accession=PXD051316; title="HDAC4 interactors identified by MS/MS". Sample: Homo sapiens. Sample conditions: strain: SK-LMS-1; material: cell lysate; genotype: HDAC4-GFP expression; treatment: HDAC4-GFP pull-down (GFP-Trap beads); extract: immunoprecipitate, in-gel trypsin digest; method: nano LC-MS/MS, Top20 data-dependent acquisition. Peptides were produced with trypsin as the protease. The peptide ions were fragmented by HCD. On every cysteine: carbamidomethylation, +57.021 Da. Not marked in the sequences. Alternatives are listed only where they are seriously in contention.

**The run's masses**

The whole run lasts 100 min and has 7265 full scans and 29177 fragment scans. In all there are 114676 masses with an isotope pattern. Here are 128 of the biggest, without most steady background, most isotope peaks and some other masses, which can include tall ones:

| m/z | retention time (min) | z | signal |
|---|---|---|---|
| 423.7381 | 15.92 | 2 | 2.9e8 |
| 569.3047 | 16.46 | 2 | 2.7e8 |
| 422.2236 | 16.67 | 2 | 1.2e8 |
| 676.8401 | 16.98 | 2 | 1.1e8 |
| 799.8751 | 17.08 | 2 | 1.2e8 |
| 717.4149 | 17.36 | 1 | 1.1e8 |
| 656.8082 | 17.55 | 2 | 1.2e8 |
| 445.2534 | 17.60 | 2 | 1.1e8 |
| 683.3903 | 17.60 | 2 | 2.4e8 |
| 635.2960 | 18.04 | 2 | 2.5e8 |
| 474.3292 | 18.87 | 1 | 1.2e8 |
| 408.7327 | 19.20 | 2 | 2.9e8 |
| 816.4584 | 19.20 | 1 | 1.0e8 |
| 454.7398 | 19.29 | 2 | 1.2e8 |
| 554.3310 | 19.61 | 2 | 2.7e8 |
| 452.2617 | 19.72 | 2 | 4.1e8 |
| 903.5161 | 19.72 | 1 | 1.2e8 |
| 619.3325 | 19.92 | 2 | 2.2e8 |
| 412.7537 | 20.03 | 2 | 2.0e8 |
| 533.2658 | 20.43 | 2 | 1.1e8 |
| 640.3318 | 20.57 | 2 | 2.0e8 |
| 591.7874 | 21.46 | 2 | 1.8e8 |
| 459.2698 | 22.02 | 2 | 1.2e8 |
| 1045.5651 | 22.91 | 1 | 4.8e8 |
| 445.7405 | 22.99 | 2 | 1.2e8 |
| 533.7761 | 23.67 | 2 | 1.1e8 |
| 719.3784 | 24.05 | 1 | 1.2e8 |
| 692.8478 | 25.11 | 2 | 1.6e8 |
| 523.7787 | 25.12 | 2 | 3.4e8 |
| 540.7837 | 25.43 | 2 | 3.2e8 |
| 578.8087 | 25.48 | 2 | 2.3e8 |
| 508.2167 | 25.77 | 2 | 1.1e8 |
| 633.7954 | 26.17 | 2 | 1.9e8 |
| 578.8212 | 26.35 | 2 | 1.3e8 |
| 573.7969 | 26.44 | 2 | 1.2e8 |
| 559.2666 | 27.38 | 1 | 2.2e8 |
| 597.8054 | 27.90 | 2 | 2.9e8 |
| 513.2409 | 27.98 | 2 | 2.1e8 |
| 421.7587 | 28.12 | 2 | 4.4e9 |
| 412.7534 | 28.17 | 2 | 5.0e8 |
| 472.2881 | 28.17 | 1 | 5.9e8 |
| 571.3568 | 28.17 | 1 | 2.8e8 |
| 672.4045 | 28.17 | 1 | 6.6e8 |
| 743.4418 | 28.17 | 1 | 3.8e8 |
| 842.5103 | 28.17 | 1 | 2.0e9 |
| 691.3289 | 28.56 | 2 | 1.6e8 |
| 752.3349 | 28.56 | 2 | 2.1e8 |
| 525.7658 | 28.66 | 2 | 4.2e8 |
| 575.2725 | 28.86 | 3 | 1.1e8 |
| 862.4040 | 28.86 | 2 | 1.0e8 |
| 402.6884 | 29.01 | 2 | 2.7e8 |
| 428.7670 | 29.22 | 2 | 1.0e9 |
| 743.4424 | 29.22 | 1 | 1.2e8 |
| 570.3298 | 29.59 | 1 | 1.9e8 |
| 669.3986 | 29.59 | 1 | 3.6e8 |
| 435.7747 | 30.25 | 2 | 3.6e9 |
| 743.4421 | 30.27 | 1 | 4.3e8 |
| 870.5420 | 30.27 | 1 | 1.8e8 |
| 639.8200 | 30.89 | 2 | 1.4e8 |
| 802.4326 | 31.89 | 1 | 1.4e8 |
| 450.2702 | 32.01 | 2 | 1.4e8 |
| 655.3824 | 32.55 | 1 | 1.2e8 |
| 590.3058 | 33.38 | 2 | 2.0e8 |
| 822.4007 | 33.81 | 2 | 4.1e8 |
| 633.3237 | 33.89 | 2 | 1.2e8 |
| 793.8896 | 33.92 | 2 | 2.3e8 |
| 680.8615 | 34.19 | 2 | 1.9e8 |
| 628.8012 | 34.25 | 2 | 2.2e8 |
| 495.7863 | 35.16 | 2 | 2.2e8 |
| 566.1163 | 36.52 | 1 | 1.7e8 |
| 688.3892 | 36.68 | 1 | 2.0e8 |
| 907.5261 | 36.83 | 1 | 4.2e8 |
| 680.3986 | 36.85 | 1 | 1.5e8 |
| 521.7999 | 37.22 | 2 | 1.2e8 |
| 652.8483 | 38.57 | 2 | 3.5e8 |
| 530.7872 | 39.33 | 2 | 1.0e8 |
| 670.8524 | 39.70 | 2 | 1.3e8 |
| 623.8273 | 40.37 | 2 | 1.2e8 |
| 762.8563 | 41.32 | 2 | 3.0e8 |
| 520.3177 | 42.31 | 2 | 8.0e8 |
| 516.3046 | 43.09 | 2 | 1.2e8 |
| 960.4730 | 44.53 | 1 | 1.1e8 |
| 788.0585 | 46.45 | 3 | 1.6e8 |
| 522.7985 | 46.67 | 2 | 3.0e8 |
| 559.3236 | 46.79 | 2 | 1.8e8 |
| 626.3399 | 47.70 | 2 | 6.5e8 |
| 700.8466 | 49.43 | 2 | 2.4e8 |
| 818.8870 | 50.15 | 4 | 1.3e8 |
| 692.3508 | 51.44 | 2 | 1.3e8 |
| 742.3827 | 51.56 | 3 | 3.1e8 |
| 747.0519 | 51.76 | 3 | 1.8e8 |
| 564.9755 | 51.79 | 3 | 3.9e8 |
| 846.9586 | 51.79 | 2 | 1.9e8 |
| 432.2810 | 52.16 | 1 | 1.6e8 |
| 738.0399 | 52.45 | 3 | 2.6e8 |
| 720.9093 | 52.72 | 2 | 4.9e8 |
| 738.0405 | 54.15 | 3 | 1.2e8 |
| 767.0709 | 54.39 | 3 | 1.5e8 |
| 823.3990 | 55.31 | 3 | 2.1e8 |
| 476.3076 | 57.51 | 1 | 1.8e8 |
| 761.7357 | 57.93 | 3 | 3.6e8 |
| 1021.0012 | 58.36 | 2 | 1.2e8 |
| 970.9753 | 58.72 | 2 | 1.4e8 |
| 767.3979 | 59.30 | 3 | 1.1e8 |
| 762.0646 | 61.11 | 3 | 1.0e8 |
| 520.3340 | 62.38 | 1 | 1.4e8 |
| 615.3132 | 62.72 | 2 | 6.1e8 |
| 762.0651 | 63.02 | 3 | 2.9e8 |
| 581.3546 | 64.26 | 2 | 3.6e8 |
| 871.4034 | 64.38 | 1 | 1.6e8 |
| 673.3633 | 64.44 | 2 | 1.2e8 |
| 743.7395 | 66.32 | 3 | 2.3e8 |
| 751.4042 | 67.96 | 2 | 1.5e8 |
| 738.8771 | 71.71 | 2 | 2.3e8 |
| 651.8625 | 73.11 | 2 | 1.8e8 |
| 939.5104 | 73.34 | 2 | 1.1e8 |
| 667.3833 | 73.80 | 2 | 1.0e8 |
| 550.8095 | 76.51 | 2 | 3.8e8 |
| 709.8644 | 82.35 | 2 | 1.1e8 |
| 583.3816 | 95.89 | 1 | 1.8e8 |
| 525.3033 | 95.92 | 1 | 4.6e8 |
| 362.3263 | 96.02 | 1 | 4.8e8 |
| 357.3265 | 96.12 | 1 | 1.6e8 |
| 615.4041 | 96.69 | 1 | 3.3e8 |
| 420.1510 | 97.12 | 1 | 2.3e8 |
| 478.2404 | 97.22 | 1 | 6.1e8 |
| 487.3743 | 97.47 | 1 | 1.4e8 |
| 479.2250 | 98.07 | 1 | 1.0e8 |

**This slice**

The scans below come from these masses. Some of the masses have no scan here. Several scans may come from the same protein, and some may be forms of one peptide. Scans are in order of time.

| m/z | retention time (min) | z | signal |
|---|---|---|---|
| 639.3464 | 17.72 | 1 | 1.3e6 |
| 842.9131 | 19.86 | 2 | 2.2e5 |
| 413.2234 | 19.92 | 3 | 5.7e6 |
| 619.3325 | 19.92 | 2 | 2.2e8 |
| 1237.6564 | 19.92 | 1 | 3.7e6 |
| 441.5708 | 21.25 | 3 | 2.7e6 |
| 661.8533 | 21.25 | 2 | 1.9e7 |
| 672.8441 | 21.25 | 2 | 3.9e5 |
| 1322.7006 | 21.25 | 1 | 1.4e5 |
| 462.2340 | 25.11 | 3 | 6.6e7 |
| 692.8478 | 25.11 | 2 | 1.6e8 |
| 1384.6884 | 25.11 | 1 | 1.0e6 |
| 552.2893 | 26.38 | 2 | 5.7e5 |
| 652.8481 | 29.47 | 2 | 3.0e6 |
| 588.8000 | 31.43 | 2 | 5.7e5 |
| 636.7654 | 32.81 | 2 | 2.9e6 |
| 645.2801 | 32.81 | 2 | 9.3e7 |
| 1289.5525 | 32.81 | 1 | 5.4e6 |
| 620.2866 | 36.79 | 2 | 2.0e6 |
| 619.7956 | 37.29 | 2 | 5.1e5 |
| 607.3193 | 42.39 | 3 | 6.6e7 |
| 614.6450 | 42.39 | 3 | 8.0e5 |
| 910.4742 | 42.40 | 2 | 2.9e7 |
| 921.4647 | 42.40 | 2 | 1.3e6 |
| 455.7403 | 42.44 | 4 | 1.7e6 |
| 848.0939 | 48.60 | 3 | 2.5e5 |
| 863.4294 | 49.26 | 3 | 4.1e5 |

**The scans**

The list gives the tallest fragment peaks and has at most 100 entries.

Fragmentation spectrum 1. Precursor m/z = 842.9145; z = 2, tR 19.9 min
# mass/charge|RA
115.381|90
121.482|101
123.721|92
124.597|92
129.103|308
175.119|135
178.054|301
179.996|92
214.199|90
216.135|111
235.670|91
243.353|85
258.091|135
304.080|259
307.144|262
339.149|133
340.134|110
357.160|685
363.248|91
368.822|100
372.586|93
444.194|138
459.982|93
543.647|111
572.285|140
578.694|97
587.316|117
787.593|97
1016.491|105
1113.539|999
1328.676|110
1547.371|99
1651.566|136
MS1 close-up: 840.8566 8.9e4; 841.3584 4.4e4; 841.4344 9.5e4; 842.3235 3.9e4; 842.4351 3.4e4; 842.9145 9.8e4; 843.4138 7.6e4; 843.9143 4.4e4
Candidate: no confident match

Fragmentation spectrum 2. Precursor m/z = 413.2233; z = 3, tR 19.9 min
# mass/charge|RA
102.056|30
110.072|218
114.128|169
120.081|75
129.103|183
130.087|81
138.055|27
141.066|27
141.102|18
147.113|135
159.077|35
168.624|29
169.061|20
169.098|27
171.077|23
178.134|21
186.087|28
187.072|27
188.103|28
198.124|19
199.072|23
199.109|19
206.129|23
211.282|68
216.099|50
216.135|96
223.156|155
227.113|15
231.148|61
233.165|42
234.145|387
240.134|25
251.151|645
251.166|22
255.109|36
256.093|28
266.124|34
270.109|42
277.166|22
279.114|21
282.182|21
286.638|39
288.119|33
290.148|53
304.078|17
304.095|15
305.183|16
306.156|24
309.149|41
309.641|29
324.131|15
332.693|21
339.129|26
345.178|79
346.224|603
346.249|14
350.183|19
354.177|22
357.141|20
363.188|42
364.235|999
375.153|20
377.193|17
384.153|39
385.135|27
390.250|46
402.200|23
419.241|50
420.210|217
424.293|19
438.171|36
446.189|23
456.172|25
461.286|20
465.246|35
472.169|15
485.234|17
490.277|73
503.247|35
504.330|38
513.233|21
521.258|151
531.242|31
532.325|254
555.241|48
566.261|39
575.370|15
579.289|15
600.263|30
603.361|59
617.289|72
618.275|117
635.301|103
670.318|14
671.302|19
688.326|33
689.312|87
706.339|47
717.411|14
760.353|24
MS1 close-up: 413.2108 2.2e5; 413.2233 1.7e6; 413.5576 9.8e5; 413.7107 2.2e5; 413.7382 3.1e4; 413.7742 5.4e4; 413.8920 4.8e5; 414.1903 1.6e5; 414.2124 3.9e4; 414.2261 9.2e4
Candidate: HLIPAANTGESK (0.99)
Peak annotations: 364.24 b3+ | 251.15 b2+ | 346.22 b3-H2O+ | 234.15 y2+ | 532.33 b5+ | 110.07 imm(H) | 420.21 y4+ | 129.10 y1-H2O+ | 223.16 a2+ | 521.26 y5+ | 147.11 y1+ | 618.28 y6-NH3+ | 635.30 y6+ | 216.14 y2-H2O+ | 689.31 y7-NH3+ | 130.09 y1-NH3+ | 345.18 y3-H2O+ | 617.29 y6-H2O+ | 231.15 b4++ | 603.36 b6+ | 216.10 int. NT | 706.34 y7+ | 363.19 y3+ | 270.11 int. TGE-H2O | 309.15 y6-H2O++ | 504.33 a5+ | 503.25 y5-H2O+ | 159.08 int. TG | 688.33 y7-H2O+ | 288.12 int. TGE | 102.06 imm(E) | 309.64 y6-NH3++ | 188.10 int. NT-CO | 186.09 int. AN | 187.07 int. GE | 169.10 int. PA | 141.07 int. TG-H2O | 240.13 int. PAA | 760.35 y8-NH3+ | 402.20 y4-H2O+ | 354.18 int. PAAN | 282.18 int. IPA | 375.15 int. TGES | 169.06 int. GE-H2O | 461.29 b4+ | 141.10 int. PA-CO | 575.37 a6+ | 717.41 b7+

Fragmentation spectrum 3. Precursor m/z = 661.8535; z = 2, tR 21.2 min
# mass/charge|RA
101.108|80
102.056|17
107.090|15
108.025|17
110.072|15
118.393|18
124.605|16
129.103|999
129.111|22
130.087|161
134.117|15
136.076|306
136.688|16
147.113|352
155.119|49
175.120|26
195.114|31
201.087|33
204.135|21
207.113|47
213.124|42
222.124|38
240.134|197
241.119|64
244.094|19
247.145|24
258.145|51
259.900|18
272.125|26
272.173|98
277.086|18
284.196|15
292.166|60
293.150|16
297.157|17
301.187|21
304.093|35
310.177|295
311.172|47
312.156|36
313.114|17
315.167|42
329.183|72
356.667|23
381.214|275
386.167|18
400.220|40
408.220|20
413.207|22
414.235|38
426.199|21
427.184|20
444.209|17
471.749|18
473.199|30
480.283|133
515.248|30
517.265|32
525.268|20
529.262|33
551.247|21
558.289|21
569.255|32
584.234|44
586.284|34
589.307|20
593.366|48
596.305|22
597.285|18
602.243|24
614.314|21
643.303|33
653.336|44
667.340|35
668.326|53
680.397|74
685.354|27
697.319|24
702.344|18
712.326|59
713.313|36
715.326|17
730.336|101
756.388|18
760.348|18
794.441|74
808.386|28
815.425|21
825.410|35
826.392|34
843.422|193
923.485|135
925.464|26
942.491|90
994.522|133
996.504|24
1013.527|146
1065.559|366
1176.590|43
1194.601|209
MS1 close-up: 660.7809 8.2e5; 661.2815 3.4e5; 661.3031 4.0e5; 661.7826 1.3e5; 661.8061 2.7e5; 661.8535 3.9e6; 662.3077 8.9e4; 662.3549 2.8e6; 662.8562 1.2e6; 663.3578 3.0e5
Candidate: KEAAENSLVAYK (0.99)
Peak annotations: 129.10 y1-H2O+ | 1065.56 y10+ | 147.11 y1+ | 136.08 imm(Y) | 310.18 y2+ | 381.21 y3+ | 1194.60 y11+ | 240.13 b2-H2O+ | 843.42 b8+ | 130.09 y1-NH3+ | 1013.53 b10+ | 923.49 y8+ | 480.28 y4+ | 994.52 y9+ | 730.34 b7+ | 942.49 b9+ | 101.11 a1+ | 680.40 y6+ | 794.44 y7+ | 329.18 b3+ | 241.12 b2-NH3+ | 292.17 y2-H2O+ | 712.33 b7-H2O+ | 258.15 b2+ | 593.37 y5+ | 311.17 b3-H2O+ | 653.34 precursor-NH3++ | 1176.59 b11+ | 315.17 int. NSL | 400.22 b4+ | 414.24 int. NSLV | 713.31 b7-NH3+ | 312.16 b3-NH3+ | 825.41 b8-H2O+ | 826.39 b8-NH3+ | 529.26 b5+ | 201.09 int. EA | 643.30 b6+ | 272.13 int. EAA | 925.46 b9-NH3+ | 996.50 b10-NH3+ | 356.67 b7-H2O++ | 413.21 b8-H2O++ | 815.43 a8+ | 301.19 a3+ | 244.09 int. EN | 386.17 int. AAEN | 471.75 b9++ | 702.34 a7+ | 444.21 int. ENSL | 297.16 int. NSL-H2O | 102.06 imm(E) | 293.15 y2-NH3+ | 284.20 int. LVA

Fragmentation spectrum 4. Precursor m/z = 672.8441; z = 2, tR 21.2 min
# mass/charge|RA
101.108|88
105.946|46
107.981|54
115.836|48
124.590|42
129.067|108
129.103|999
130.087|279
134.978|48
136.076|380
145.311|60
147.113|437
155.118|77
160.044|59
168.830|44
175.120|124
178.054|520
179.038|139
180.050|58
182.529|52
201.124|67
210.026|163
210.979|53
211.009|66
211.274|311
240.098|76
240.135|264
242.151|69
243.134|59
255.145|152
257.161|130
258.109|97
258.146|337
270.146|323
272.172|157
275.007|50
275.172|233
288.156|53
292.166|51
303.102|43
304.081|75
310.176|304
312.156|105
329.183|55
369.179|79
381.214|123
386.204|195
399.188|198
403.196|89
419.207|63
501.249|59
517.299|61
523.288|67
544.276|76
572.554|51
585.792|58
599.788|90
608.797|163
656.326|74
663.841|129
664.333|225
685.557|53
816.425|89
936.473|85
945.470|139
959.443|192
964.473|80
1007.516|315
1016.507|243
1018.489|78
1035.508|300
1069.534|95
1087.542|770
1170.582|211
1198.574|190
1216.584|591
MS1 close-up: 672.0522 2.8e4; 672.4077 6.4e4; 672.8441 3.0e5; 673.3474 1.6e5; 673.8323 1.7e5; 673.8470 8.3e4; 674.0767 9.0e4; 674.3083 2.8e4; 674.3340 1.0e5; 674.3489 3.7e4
Compared with scan 3, the neutral mass is about 21.98 Da heavier. Recurring here: scan 3's b2+, b3+, y1+, y2+ and y3+. Shifted by that mass: scan 3's b9+ to 964.47, b10+ to 1035.51, b11+ to 1198.57, y8+ to 945.47, y9+ to 1016.51.
Candidate: KEAAENSLVAYK plus a sodium ion in place of a proton (+21.982 Da), site not determined (0.90)
Peak annotations: 129.10 y1-H2O+ | 1087.54 y10+ | 1216.58 y11+ | 147.11 y1+ | 136.08 imm(Y) | 258.15 b2+ | 1007.52 a10+ | 310.18 y2+ | 1035.51 b10+ | 130.09 y1-NH3+ | 240.14 b2-H2O+ | 1016.51 y9+ | 664.33 precursor-NH3++ | 1170.58 a11+ | 1198.57 b11+ | 608.80 y11++ | 945.47 y8+ | 663.84 precursor-H2O++ | 381.21 y3+ | 312.16 b3-NH3+ | 1069.53 y10-H2O+ | 599.79 b11++ | 101.11 a1+ | 936.47 a9+ | 964.47 b9+ | 1018.49 b10-NH3+ | 544.28 y10++ | 201.12 int. SL | 329.18 b3+ | 292.17 y2-H2O+

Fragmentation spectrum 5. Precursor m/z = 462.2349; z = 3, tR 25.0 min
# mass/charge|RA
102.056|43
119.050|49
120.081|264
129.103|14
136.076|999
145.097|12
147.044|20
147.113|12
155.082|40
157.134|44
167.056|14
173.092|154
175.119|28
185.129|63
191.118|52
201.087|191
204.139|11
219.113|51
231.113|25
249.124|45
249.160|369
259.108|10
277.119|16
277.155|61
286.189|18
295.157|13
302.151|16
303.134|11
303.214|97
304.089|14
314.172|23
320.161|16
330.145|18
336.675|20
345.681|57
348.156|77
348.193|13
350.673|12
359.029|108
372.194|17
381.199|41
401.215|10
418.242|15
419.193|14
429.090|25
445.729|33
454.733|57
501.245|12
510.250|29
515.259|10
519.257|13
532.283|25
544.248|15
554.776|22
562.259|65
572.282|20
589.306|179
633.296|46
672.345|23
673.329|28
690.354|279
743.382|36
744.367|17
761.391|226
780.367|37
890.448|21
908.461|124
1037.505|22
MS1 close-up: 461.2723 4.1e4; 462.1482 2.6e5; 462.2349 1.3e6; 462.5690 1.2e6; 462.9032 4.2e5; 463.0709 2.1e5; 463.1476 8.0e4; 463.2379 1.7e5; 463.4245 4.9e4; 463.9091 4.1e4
Candidate: YLAEFATGNDRK (0.99)
Peak annotations: 136.08 imm(Y) | 249.16 a2+ | 690.35 y6+ | 120.08 imm(F) | 761.39 y7+ | 201.09 int. AE | 589.31 y5+ | 173.09 int. AT | 908.46 y8+ | 303.21 y2+ | 348.16 int. AEF | 185.13 int. LA | 277.16 b2+ | 345.68 y6++ | 454.73 y8++ | 191.12 int. FA-CO | 219.11 int. FA | 249.12 int. EF-CO | 157.13 int. LA-CO | 102.06 imm(E) | 381.20 y7++ | 155.08 int. AT-H2O | 743.38 y7-H2O+ | 445.73 y8-H2O++ | 510.25 y9-H2O++ | 673.33 y6-NH3+ | 532.28 y4+ | 314.17 int. LAE | 672.35 y6-H2O+ | 1037.51 y9+ | 554.78 y10++ | 890.45 y8-H2O+ | 572.28 y5-NH3+ | 336.68 y6-H2O++ | 286.19 y2-NH3+ | 330.15 int. AEF-H2O | 372.19 y7-H2O++ | 744.37 y7-NH3+ | 277.12 int. EF | 302.15 int. FAT-H2O | 320.16 int. FAT | 418.24 y3+ | 419.19 int. AEFA | 129.10 y1-H2O+ | 295.16 y5++ | 519.26 y9++ | 348.19 b3+ | 147.11 y1+ | 145.10 int. AT-CO | 259.11 int. EF-H2O | 515.26 y4-NH3+ | 401.22 y3-NH3+

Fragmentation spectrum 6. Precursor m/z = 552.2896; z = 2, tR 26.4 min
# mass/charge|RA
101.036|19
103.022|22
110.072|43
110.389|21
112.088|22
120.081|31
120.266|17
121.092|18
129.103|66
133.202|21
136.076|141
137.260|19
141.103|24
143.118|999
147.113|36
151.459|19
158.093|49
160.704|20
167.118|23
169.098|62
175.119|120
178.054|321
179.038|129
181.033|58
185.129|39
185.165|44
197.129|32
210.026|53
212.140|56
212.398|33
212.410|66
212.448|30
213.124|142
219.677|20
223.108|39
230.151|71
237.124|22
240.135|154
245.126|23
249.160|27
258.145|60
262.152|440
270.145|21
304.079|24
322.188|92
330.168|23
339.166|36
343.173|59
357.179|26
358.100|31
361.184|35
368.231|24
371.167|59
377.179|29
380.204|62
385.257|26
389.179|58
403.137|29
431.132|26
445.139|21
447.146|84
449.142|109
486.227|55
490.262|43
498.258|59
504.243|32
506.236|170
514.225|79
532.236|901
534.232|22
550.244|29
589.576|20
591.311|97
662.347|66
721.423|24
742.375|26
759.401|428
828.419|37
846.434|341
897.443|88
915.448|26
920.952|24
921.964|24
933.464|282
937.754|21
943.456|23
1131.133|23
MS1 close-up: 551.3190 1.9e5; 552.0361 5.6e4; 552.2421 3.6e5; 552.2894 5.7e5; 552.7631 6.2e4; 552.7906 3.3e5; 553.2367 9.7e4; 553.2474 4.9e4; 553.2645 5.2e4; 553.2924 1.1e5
Candidate: KELENLDSR (0.75); another sequence or form (0.25)
Peak annotations: 262.15 y2+ | 846.43 y7+ | 240.14 b2-H2O+ | 175.12 y1+ | 230.15 a2+ | 258.15 b2+ | 158.09 y1-NH3+ | 490.26 y4+ | 828.42 y7-H2O+ | 377.18 y3+ | 245.13 y2-NH3+ | 237.12 y4-NH3++ | 112.09 imm(R-NH3)

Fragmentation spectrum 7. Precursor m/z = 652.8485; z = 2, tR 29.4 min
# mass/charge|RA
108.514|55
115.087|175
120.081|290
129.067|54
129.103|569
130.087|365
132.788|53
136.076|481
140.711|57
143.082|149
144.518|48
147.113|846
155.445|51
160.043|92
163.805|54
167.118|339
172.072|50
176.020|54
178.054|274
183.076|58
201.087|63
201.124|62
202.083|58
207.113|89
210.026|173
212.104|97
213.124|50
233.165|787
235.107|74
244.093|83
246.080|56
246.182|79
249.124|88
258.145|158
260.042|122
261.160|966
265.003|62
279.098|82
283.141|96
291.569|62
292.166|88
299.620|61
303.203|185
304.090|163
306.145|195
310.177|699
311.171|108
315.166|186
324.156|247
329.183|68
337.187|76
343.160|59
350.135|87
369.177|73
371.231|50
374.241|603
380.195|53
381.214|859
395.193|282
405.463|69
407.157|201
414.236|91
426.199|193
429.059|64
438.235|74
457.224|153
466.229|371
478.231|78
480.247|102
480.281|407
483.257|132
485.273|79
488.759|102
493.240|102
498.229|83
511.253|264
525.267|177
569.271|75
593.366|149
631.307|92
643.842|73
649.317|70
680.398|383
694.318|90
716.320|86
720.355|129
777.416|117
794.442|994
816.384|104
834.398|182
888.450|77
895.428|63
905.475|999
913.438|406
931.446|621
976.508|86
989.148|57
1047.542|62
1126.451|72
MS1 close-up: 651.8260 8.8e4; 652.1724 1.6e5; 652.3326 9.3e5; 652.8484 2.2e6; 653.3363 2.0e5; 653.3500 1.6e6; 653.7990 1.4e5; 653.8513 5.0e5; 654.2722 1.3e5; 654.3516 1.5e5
Relative to scan 3, this peptide measures about 18.01 Da lighter. Shared peaks include that scan's b3+, y1+, y2+, y3+, y4+, y5+, y6+ and y7+. Shifted by that mass: scan 3's b5+ to 511.25, y8+ to 905.48, y9+ to 976.51, y10+ to 1047.54.
Candidate: KEAAE(-18.01)NSLVAYK (0.90)
Peak annotations: 905.48 y8+ | 794.44 y7+ | 381.21 y3+ | 147.11 y1+ | 310.18 y2+ | 129.10 y1-H2O+ | 136.08 imm(Y) | 480.28 y4+ | 680.40 y6+ | 130.09 y1-NH3+ | 511.25 b5+ | 426.20 int. E(-18.01)NSL | 315.17 int. NSL | 258.15 b2+ | 593.37 y5+ | 483.26 a5+ | 777.42 y7-NH3+ | 311.17 b3-H2O+ | 480.25 y9-NH3++ | 488.76 y9++ | 493.24 b5-H2O+ | 414.24 int. NSLV | 694.32 b7-H2O+ | 292.17 y2-H2O+ | 976.51 y9+ | 888.45 y8-NH3+ | 643.84 precursor-H2O++ | 329.18 b3+ | 1047.54 y10+ | 371.23 int. SLVA

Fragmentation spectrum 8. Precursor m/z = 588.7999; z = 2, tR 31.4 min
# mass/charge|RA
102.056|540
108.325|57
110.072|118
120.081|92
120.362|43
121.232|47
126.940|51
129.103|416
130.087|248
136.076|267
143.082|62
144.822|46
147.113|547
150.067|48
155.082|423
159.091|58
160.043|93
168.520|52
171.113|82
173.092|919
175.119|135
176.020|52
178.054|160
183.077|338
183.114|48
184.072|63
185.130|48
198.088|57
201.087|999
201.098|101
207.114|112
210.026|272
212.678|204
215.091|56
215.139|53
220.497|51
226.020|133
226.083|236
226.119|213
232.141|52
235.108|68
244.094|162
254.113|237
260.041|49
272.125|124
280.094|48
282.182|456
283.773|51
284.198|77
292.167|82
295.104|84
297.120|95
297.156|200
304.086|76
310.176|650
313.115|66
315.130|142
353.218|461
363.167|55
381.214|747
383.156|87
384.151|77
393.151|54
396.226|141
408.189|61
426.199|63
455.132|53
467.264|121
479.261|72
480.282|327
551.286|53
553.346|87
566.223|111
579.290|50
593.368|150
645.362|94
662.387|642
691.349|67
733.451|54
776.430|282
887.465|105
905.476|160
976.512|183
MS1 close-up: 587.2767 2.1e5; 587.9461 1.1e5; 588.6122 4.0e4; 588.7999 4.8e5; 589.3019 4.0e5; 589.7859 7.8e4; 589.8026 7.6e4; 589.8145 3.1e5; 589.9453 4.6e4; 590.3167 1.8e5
Compared with scan 7, this peptide measures about 128.10 Da lighter. The peaks in common include scan 7's y1+, y2+, y3+, y4+, y5+, y8+ and y9+. Moved by the same mass: that scan's b3+ to 201.09 (b2+ here).
Candidate: EAAENS(-18.01)LVAYK (0.90)
Peak annotations: 201.09 b2+ | 173.09 a2+ | 381.21 y3+ | 310.18 y2+ | 662.39 y6+ | 147.11 y1+ | 102.06 a1+ | 353.22 int. S(-18.01)LVA | 282.18 int. S(-18.01)LV | 129.10 y1-H2O+ | 183.08 b2-H2O+ | 480.28 y4+ | 776.43 y7+ | 136.08 imm(Y) | 130.09 y1-NH3+ | 254.11 b3-H2O+ | 226.08 int. EN-H2O | 297.16 int. NS(-18.01)L | 976.51 y9+ | 244.09 int. EN | 905.48 y8+ | 593.37 y5+ | 315.13 int. AEN | 396.23 int. NS(-18.01)LV | 272.13 b3+ | 207.11 int. AY-CO | 566.22 b6-H2O+ | 887.47 y8-H2O+ | 297.12 int. AEN-H2O | 645.36 y6-NH3+ | 383.16 b4-H2O+ | 295.10 int. ENS(-18.01)-H2O | 171.11 int. VA | 292.17 y2-H2O+ | 384.15 int. AENS(-18.01) | 284.20 int. LVA | 235.11 int. AY | 313.12 int. ENS(-18.01) | 426.20 int. ENS(-18.01)L | 184.07 int. NS(-18.01) | 143.08 int. AA | 183.11 int. S(-18.01)L

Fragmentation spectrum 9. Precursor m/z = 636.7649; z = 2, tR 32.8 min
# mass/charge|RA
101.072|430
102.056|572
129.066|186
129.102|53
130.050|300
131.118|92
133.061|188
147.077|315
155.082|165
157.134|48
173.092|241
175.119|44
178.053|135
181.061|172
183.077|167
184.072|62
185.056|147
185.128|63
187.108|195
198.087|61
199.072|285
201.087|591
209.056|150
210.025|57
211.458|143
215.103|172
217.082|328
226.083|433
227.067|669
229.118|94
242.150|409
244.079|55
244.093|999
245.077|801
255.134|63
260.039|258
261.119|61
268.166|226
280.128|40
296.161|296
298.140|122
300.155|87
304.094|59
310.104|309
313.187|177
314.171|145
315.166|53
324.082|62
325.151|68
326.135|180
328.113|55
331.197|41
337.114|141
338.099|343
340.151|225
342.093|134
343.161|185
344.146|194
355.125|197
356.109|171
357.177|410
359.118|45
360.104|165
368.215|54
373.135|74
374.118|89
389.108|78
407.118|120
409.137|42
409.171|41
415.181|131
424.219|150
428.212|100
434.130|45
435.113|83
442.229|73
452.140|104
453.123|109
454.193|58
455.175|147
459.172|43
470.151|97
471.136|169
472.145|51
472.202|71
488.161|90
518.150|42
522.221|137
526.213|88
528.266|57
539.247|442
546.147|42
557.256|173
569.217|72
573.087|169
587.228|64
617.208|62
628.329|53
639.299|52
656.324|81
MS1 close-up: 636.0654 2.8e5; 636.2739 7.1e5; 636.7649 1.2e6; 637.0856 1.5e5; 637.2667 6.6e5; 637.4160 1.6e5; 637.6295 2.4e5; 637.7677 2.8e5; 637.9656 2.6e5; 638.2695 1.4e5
Candidate: EALQDVEDEN(-17.03)Q (0.70); another sequence or form (0.30)
Peak annotations: 244.09 y2+ | 227.07 y2-NH3+ | 201.09 b2+ | 102.06 a1+ | 539.25 b5-H2O+ | 226.08 y2-H2O+ | 101.07 imm(Q) | 357.18 int. LQD | 147.08 y1+ | 130.05 y1-NH3+ | 296.16 b3-H2O+ | 173.09 a2+ | 355.13 y3-H2O+ | 344.15 int. DVE | 129.07 y1-H2O+ | 343.16 int. QDV | 326.14 int. DVE-H2O | 313.19 int. ALQ | 557.26 b5+ | 356.11 y3-NH3+ | 471.14 y4-NH3+ | 183.08 b2-H2O+ | 424.22 b4-H2O+ | 314.17 b3+ | 342.09 int. DEN(-17.03) | 428.21 int. ALQD | 470.15 y4-H2O+ | 488.16 y4+ | 374.12 int. EDE | 656.32 b6+ | 373.14 y3+ | 442.23 b4+ | 472.20 int. QDVE | 324.08 int. DEN(-17.03)-H2O | 617.21 y5+ | 628.33 a6+ | 639.30 b6-NH3+ | 459.17 int. DVED

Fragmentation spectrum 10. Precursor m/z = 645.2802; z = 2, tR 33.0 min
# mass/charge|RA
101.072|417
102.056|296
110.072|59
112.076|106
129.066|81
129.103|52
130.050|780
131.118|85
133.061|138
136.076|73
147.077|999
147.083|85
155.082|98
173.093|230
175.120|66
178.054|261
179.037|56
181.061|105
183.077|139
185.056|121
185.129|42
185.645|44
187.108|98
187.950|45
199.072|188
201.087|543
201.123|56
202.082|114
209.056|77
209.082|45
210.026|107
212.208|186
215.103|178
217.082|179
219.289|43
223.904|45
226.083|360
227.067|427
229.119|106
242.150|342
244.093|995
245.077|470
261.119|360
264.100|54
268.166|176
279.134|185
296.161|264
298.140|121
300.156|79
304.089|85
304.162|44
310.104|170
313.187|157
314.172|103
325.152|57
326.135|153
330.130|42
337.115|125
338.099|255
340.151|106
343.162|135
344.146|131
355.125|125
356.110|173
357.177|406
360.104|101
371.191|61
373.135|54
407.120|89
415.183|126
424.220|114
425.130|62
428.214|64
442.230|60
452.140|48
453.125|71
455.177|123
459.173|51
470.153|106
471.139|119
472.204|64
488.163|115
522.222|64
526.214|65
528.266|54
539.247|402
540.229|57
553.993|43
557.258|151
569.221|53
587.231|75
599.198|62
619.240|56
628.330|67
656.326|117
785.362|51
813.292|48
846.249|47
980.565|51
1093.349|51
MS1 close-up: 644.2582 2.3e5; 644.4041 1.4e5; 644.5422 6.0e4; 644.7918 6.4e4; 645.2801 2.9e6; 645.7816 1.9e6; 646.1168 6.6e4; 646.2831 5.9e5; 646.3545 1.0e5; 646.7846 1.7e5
Candidate: EALQDVEDENQ (0.99)
Peak annotations: 147.08 y1+ | 244.09 y2-NH3+ | 130.05 y1-NH3+ | 201.09 b2+ | 101.07 imm(Q) | 357.18 int. LQD | 539.25 b5-H2O+ | 261.12 y2+ | 102.06 a1+ | 296.16 b3-H2O+ | 173.09 a2+ | 313.19 int. ALQ | 326.14 int. DVE-H2O | 557.26 b5+ | 183.08 b2-H2O+ | 343.16 int. QDV | 344.15 int. DVE | 656.33 b6+ | 488.16 y4-NH3+ | 424.22 b4-H2O+ | 314.17 b3+ | 129.07 y1-H2O+ | 628.33 a6+ | 428.21 int. ALQD | 472.20 int. QDVE | 442.23 b4+ | 540.23 b5-NH3+ | 373.14 y3-NH3+ | 785.36 b7+ | 459.17 int. DVED

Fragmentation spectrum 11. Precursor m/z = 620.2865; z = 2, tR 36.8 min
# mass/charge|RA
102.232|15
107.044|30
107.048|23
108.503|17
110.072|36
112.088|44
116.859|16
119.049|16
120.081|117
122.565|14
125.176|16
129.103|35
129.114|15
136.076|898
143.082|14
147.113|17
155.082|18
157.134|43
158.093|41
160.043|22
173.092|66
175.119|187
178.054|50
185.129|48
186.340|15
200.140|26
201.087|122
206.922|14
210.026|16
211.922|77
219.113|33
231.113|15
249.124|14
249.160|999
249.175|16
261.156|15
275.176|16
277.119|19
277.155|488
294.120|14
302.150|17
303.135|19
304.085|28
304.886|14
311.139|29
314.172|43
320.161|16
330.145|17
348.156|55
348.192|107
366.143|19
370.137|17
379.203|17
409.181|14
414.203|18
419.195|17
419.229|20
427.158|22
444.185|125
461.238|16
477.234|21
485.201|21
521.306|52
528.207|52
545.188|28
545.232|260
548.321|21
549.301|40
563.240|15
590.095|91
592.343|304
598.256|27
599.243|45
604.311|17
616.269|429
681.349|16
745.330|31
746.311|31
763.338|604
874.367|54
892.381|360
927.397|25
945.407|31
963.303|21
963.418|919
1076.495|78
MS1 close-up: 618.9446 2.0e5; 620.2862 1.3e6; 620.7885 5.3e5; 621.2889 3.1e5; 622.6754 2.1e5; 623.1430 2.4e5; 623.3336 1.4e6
Against scan 5, the neutral mass is about 145.12 Da lighter. Recurring here: that scan's b2+ and b3+. Shifted by that mass: that scan's y5+ to 444.19 (y4+ here), y6+ to 545.23 (y5+ here), y7+ to 616.27 (y6+ here), y8+ to 763.34 (y7+ here), y9+ to 892.38 (y8+ here).
Candidate: YLAEFATGN(-17.03)DR (0.75); another sequence or form (0.25)
Peak annotations: 249.16 a2+ | 963.42 y9+ | 136.08 imm(Y) | 763.34 y7+ | 277.16 b2+ | 616.27 y6+ | 892.38 y8+ | 545.23 y5+ | 175.12 y1+ | 444.19 y4+ | 201.09 int. AE | 120.08 imm(F) | 348.19 b3+ | 1076.50 y10+ | 173.09 int. AT | 348.16 int. AEF | 874.37 y8-H2O+ | 528.21 y5-NH3+ | 185.13 int. LA | 599.24 y6-NH3+ | 112.09 imm(R-NH3) | 314.17 int. LAE | 157.13 int. LA-CO | 158.09 y1-NH3+ | 219.11 int. FA | 746.31 y7-NH3+ | 745.33 y7-H2O+ | 945.41 y9-H2O+ | 598.26 y6-H2O+ | 427.16 y4-NH3+ | 477.23 b4+ | 277.12 int. EF | 155.08 int. AT-H2O | 330.15 int. AEF-H2O | 370.14 y3-NH3+ | 302.15 int. FAT-H2O | 419.20 int. AEFA | 461.24 int. LAEF | 320.16 int. FAT | 129.11 imm(R) | 249.12 int. EF-CO

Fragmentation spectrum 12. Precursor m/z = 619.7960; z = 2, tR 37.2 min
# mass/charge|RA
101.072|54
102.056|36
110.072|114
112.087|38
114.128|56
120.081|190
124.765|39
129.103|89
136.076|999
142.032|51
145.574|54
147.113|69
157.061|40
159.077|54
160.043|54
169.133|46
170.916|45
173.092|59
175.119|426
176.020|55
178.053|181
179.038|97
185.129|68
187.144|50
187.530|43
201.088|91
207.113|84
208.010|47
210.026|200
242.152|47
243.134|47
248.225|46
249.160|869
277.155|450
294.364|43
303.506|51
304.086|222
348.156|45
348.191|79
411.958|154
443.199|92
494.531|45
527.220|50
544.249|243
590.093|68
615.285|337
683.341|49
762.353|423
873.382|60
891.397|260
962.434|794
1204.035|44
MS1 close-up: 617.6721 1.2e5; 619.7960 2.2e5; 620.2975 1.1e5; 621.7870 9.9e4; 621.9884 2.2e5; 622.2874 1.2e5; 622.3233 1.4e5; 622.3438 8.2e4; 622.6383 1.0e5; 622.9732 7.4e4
Compared with scan 5, the neutral mass is about 146.11 Da lighter. The peaks in common include scan 5's b2+ and b3+. Shifted by that mass: that scan's y5+ to 443.20 (y4+ here), y6+ to 544.25 (y5+ here), y7+ to 615.29 (y6+ here), y8+ to 762.35 (y7+ here), y9+ to 891.40 (y8+ here).
Candidate: YLAEFATGND(-18.01)R (0.80); another sequence or form (0.20)
Peak annotations: 136.08 imm(Y) | 249.16 a2+ | 962.43 y9+ | 277.16 b2+ | 175.12 y1+ | 762.35 y7+ | 615.29 y6+ | 891.40 y8+ | 544.25 y5+ | 120.08 imm(F) | 443.20 y4+ | 201.09 int. AE | 348.19 b3+ | 185.13 int. LA | 873.38 y8-H2O+ | 173.09 int. AT | 159.08 int. TG | 527.22 y5-NH3+ | 348.16 int. AEF | 112.09 imm(R-NH3) | 102.06 imm(E)

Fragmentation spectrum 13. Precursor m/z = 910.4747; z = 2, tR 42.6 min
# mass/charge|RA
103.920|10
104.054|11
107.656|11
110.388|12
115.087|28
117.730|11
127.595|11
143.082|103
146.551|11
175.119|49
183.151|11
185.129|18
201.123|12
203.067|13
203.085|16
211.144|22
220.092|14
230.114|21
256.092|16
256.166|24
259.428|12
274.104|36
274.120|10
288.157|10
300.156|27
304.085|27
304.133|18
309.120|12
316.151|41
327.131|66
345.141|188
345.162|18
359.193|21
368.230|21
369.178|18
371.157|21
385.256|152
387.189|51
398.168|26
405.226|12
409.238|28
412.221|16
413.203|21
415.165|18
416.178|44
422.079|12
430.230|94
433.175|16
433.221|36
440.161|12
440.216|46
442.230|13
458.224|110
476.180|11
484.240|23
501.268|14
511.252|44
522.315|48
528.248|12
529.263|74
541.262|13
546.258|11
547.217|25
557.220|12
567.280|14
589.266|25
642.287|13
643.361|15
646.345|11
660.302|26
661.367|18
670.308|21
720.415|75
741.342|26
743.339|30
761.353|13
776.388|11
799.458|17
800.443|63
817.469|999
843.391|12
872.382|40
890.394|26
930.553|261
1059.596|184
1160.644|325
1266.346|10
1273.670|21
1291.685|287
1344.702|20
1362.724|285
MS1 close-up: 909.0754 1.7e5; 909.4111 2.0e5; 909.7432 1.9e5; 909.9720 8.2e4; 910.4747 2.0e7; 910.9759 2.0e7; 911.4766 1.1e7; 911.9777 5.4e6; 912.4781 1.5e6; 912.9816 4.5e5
Candidate: AASDIAMTELPPTHPIR (0.99)
Peak annotations: 817.47 y7+ | 1160.64 y10+ | 1291.69 y11+ | 1362.72 y12+ | 930.55 y8+ | 345.14 b4+ | 1059.60 y9+ | 385.26 y3+ | 458.22 b5+ | 143.08 b2+ | 430.23 a5+ | 720.42 y6+ | 529.26 b6+ | 327.13 b4-H2O+ | 800.44 y7-NH3+ | 387.19 int. ASDI | 175.12 y1+ | 522.32 y4+ | 440.22 b5-H2O+ | 511.25 b6-H2O+ | 316.15 int. SDI | 872.38 b9-H2O+ | 274.10 int. ASD | 433.22 int. PPTH | 743.34 b8-H2O+ | 115.09 a2+ | 300.16 int. DIA | 660.30 b7+ | 890.39 b9+ | 211.14 int. LP | 368.23 y3-NH3+ | 1273.67 y11-H2O+ | 230.11 b3+ | 1344.70 y12-H2O+ | 304.13 int. AMT | 185.13 int. IA | 799.46 y7-H2O+ | 256.09 int. ASD-H2O | 433.18 int. AMTE | 203.09 int. AM | 643.36 int. PPTHPI | 501.27 a6+ | 203.07 int. SD | 761.35 b8+ | 642.29 b7-H2O+ | 183.15 int. LP-CO | 646.35 y11++ | 104.05 imm(M)

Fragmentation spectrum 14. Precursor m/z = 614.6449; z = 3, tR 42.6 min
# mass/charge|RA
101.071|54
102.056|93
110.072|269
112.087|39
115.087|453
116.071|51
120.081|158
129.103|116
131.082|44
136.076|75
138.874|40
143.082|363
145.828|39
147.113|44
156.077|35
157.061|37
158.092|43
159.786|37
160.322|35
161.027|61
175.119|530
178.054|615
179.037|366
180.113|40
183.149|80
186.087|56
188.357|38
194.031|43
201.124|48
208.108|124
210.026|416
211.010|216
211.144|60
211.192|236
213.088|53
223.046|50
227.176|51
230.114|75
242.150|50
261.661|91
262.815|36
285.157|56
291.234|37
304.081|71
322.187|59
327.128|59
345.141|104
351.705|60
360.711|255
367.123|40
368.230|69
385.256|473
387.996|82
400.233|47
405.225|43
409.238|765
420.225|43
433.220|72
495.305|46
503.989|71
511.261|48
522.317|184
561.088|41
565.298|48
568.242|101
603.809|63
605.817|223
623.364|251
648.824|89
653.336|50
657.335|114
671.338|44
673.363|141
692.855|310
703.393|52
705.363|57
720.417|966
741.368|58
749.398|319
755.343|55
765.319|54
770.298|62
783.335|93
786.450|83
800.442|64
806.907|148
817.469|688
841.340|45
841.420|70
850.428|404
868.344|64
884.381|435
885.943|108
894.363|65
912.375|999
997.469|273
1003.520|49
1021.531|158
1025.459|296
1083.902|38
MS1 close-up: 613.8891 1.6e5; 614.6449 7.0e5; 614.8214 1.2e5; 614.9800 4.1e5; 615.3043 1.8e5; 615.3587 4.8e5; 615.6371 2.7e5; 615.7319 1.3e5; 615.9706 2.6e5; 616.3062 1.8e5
Relative to scan 13, this peptide measures about 21.98 Da heavier. Recurring here: that scan's b2+, b3+, b4+, y1+, y3+, y4+, y6+ and y7+. Shifted by that mass, divided by the ion's charge: that scan's b9+ to 912.38, y11++ to 657.34.
Candidate: AASDIAMTELPPTHPIR plus a sodium ion in place of a proton (+21.982 Da), site not determined (0.90)
Peak annotations: 912.38 b9+ | 720.42 y6+ | 409.24 y7++ | 817.47 y7+ | 175.12 y1+ | 385.26 y3+ | 115.09 a2+ | 884.38 a9+ | 850.43 y15++ | 143.08 b2+ | 749.40 y13++ | 692.86 y12++ | 1025.46 b10+ | 997.47 a10+ | 110.07 imm(H) | 360.71 y6++ | 623.36 y5+ | 522.32 y4+ | 806.91 y14++ | 657.34 y11++ | 885.94 y16++ | 345.14 b4+ | 261.66 y4++ | 648.82 y11-NH3++ | 183.15 int. LP-CO | 230.11 b3+ | 433.22 int. PPTH | 841.42 y15-H2O++ | 368.23 y3-NH3+ | 894.36 b9-H2O+ | 800.44 y7-NH3+ | 351.71 y6-H2O++ | 211.14 int. LP | 327.13 b4-H2O+ | 703.39 y6-NH3+ | 400.23 y7-H2O++ | 158.09 y1-NH3+ | 112.09 imm(R-NH3)

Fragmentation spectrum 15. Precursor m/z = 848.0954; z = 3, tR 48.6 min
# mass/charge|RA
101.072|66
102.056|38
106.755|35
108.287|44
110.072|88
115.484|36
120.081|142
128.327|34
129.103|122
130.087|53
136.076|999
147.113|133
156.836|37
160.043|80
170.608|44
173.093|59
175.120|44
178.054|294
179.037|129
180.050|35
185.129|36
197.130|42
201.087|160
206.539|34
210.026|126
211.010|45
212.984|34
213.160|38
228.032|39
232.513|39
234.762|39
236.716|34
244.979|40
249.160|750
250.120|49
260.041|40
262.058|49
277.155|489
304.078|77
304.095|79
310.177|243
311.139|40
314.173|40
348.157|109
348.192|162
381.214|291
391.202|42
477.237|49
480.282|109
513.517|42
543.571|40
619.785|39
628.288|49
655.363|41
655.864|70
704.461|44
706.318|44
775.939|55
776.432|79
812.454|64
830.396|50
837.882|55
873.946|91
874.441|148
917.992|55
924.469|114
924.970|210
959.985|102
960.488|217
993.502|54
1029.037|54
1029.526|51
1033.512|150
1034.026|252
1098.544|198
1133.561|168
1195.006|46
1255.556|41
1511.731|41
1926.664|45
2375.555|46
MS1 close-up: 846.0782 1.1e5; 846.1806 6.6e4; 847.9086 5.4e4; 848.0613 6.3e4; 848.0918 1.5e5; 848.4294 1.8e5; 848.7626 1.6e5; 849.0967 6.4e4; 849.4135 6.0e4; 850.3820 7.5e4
Relative to scan 7, the neutral mass is about 1237.58 Da heavier. Shared peaks include that scan's y1+, y2+, y3+ and y4+.
Candidate: YLAEFATGNDRKEAAENS(-18.01)LVAYK (0.70); YLAEFATGNDRKEAAE(-18.01)NSLVAYK (0.05); YLAEFATGND(-18.01)RKEAAENSLVAYK (0.05); YLAEFATGNDRKE(-18.01)AAENSLVAYK (0.05); another sequence or form (0.15)
Peak annotations (first sequence): 136.08 imm(Y) | 249.16 a2+ | 277.16 b2+ | 381.21 y3+ | 310.18 y2+ | 960.49 y18++ isotope | 924.97 y17++ isotope | 1133.56 y21++ | 348.19 b3+ | 201.09 int. AE | 1033.51 y19++ | 874.44 y16++ isotope | 120.08 imm(F) | 147.11 y1+ | 129.10 y1-H2O+ | 924.47 y17++ | 348.16 int. AEF | 480.28 y4+ | 959.99 y18++ | 873.95 y16++ | 776.43 y7+ | 173.09 int. AT | 130.09 y1-NH3+ | 477.24 b4+ | 314.17 int. LAE | 102.06 imm(E) | 213.16 int. LV | 185.13 int. LA

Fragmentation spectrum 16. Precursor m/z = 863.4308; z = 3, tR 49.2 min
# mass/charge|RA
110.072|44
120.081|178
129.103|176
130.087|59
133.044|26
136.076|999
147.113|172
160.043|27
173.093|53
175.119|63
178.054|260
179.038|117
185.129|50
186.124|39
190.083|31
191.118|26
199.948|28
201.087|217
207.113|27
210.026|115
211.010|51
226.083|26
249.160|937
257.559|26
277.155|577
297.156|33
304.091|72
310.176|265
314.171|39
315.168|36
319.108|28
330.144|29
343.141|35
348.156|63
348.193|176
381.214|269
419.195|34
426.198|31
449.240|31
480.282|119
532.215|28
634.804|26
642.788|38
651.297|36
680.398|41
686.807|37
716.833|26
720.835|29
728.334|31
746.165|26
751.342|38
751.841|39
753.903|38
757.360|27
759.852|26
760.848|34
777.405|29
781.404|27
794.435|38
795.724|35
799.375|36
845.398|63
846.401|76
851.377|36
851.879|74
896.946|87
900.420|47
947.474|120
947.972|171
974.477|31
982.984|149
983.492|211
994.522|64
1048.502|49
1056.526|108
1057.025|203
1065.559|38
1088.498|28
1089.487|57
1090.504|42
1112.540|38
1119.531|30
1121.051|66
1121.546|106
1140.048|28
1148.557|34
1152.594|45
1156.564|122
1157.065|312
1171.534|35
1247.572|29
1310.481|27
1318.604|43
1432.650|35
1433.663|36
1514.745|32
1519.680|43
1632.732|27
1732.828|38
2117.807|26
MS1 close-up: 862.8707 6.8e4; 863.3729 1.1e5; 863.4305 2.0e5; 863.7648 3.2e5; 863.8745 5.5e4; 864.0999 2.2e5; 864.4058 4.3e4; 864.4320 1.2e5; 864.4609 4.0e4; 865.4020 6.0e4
Relative to scan 5, this peptide measures about 1203.59 Da heavier. Recurring here: that scan's b2+, b3+ and y1+. Moved by the same mass, divided by the ion's charge: scan 5's y5++ to 896.95 (y16++ here), y6++ to 947.47 (y17++ here), y7++ to 982.98 (y18++ here), y8++ to 1056.53 (y19++ here), y9++ to 1121.05 (y20++ here).
Candidate: YLAEFATGNDRK(+27.99)EAAENSLVAYK (0.85); another sequence or form (0.15)
Peak annotations: 136.08 imm(Y) | 249.16 a2+ | 277.16 b2+ | 1157.07 y21++ isotope | 381.21 y3+ | 310.18 y2+ | 201.09 int. AE | 983.49 y18++ isotope | 1057.03 y19++ isotope | 120.08 imm(F) | 129.10 y1-H2O+ | 348.19 b3+ | 147.11 y1+ | 947.97 y17++ isotope | 982.98 y18++ | 1156.56 y21++ | 947.47 y17++ | 480.28 y4+ | 1056.53 y19++ | 1121.55 y20++ isotope | 896.95 y16++ | 1121.05 y20++ | 994.52 y9+ | 348.16 int. AEF | 130.09 y1-NH3+ | 173.09 int. AT | 185.13 int. LA | 680.40 y6+ | 314.17 int. LAE | 1112.54 y20-NH3++ | 753.90 y13++ | 794.44 y7+ | 1065.56 y10+ | 315.17 int. NSL | 419.20 int. AEFA | 297.16 int. NSL-H2O | 974.48 y18-NH3++ | 330.14 int. AEF-H2O | 1140.05 b21++

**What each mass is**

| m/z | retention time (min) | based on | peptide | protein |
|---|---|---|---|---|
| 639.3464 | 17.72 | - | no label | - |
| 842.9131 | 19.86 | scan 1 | no label | - |
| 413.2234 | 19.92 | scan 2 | HLIPAANTGESK | YWHAE |
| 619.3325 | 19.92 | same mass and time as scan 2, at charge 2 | HLIPAANTGESK | YWHAE |
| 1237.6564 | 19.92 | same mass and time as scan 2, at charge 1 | HLIPAANTGESK | YWHAE |
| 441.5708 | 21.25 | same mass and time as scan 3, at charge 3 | KEAAENSLVAYK | YWHAE |
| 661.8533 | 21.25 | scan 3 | KEAAENSLVAYK | YWHAE |
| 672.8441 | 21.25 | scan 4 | KEAAENSLVAYK, carrying a sodium ion in place of a proton (+21.982 Da) at an undetermined site | YWHAE |
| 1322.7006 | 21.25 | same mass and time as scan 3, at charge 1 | KEAAENSLVAYK | YWHAE |
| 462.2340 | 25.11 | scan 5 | YLAEFATGNDRK | YWHAE |
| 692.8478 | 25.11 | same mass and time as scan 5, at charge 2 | YLAEFATGNDRK | YWHAE |
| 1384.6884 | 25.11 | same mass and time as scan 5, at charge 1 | YLAEFATGNDRK | YWHAE |
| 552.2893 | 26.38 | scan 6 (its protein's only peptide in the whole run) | KELENLDSR (uncertain) | MSH5, if the peptide is right (rests on one peptide) |
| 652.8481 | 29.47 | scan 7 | KEAAE(-18.01)NSLVAYK | YWHAE |
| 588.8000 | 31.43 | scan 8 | EAAENS(-18.01)LVAYK | YWHAE |
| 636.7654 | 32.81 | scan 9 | EALQDVEDEN(-17.03)Q (uncertain) | YWHAE, if the peptide is right |
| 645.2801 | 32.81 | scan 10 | EALQDVEDENQ | YWHAE |
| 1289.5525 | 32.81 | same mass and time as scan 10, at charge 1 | EALQDVEDENQ | YWHAE |
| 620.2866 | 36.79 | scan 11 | YLAEFATGN(-17.03)DR (uncertain) | YWHAE, if the peptide is right |
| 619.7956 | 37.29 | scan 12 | YLAEFATGND(-18.01)R (uncertain) | YWHAE, if the peptide is right |
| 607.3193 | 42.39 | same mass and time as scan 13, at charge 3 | AASDIAMTELPPTHPIR | YWHAE |
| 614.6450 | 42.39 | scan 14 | AASDIAMTELPPTHPIR + a sodium ion in place of a proton (+21.982 Da) (site open) | YWHAE |
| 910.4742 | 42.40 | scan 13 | AASDIAMTELPPTHPIR | YWHAE |
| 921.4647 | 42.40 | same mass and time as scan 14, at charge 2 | AASDIAMTELPPTHPIR, carrying a sodium ion in place of a proton (+21.982 Da) at an undetermined site | YWHAE |
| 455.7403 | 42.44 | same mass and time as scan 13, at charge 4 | AASDIAMTELPPTHPIR | YWHAE |
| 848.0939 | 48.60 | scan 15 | YLAEFATGNDRKEAAENS(-18.01)LVAYK (site uncertain) | YWHAE |
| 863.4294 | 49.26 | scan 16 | YLAEFATGNDRK(+27.99)EAAENSLVAYK | YWHAE |

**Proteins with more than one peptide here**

- Scans 2, 3, 4, 5, 7, 8, 10, 13, 14, 15 and 16: 7 peptides of 14-3-3 protein epsilon (YWHAE, P62258). These scans cover residues 107-118, 131-170 and 245-255 of its 255 residues. Scans 9, 11 and 12 may belong here too.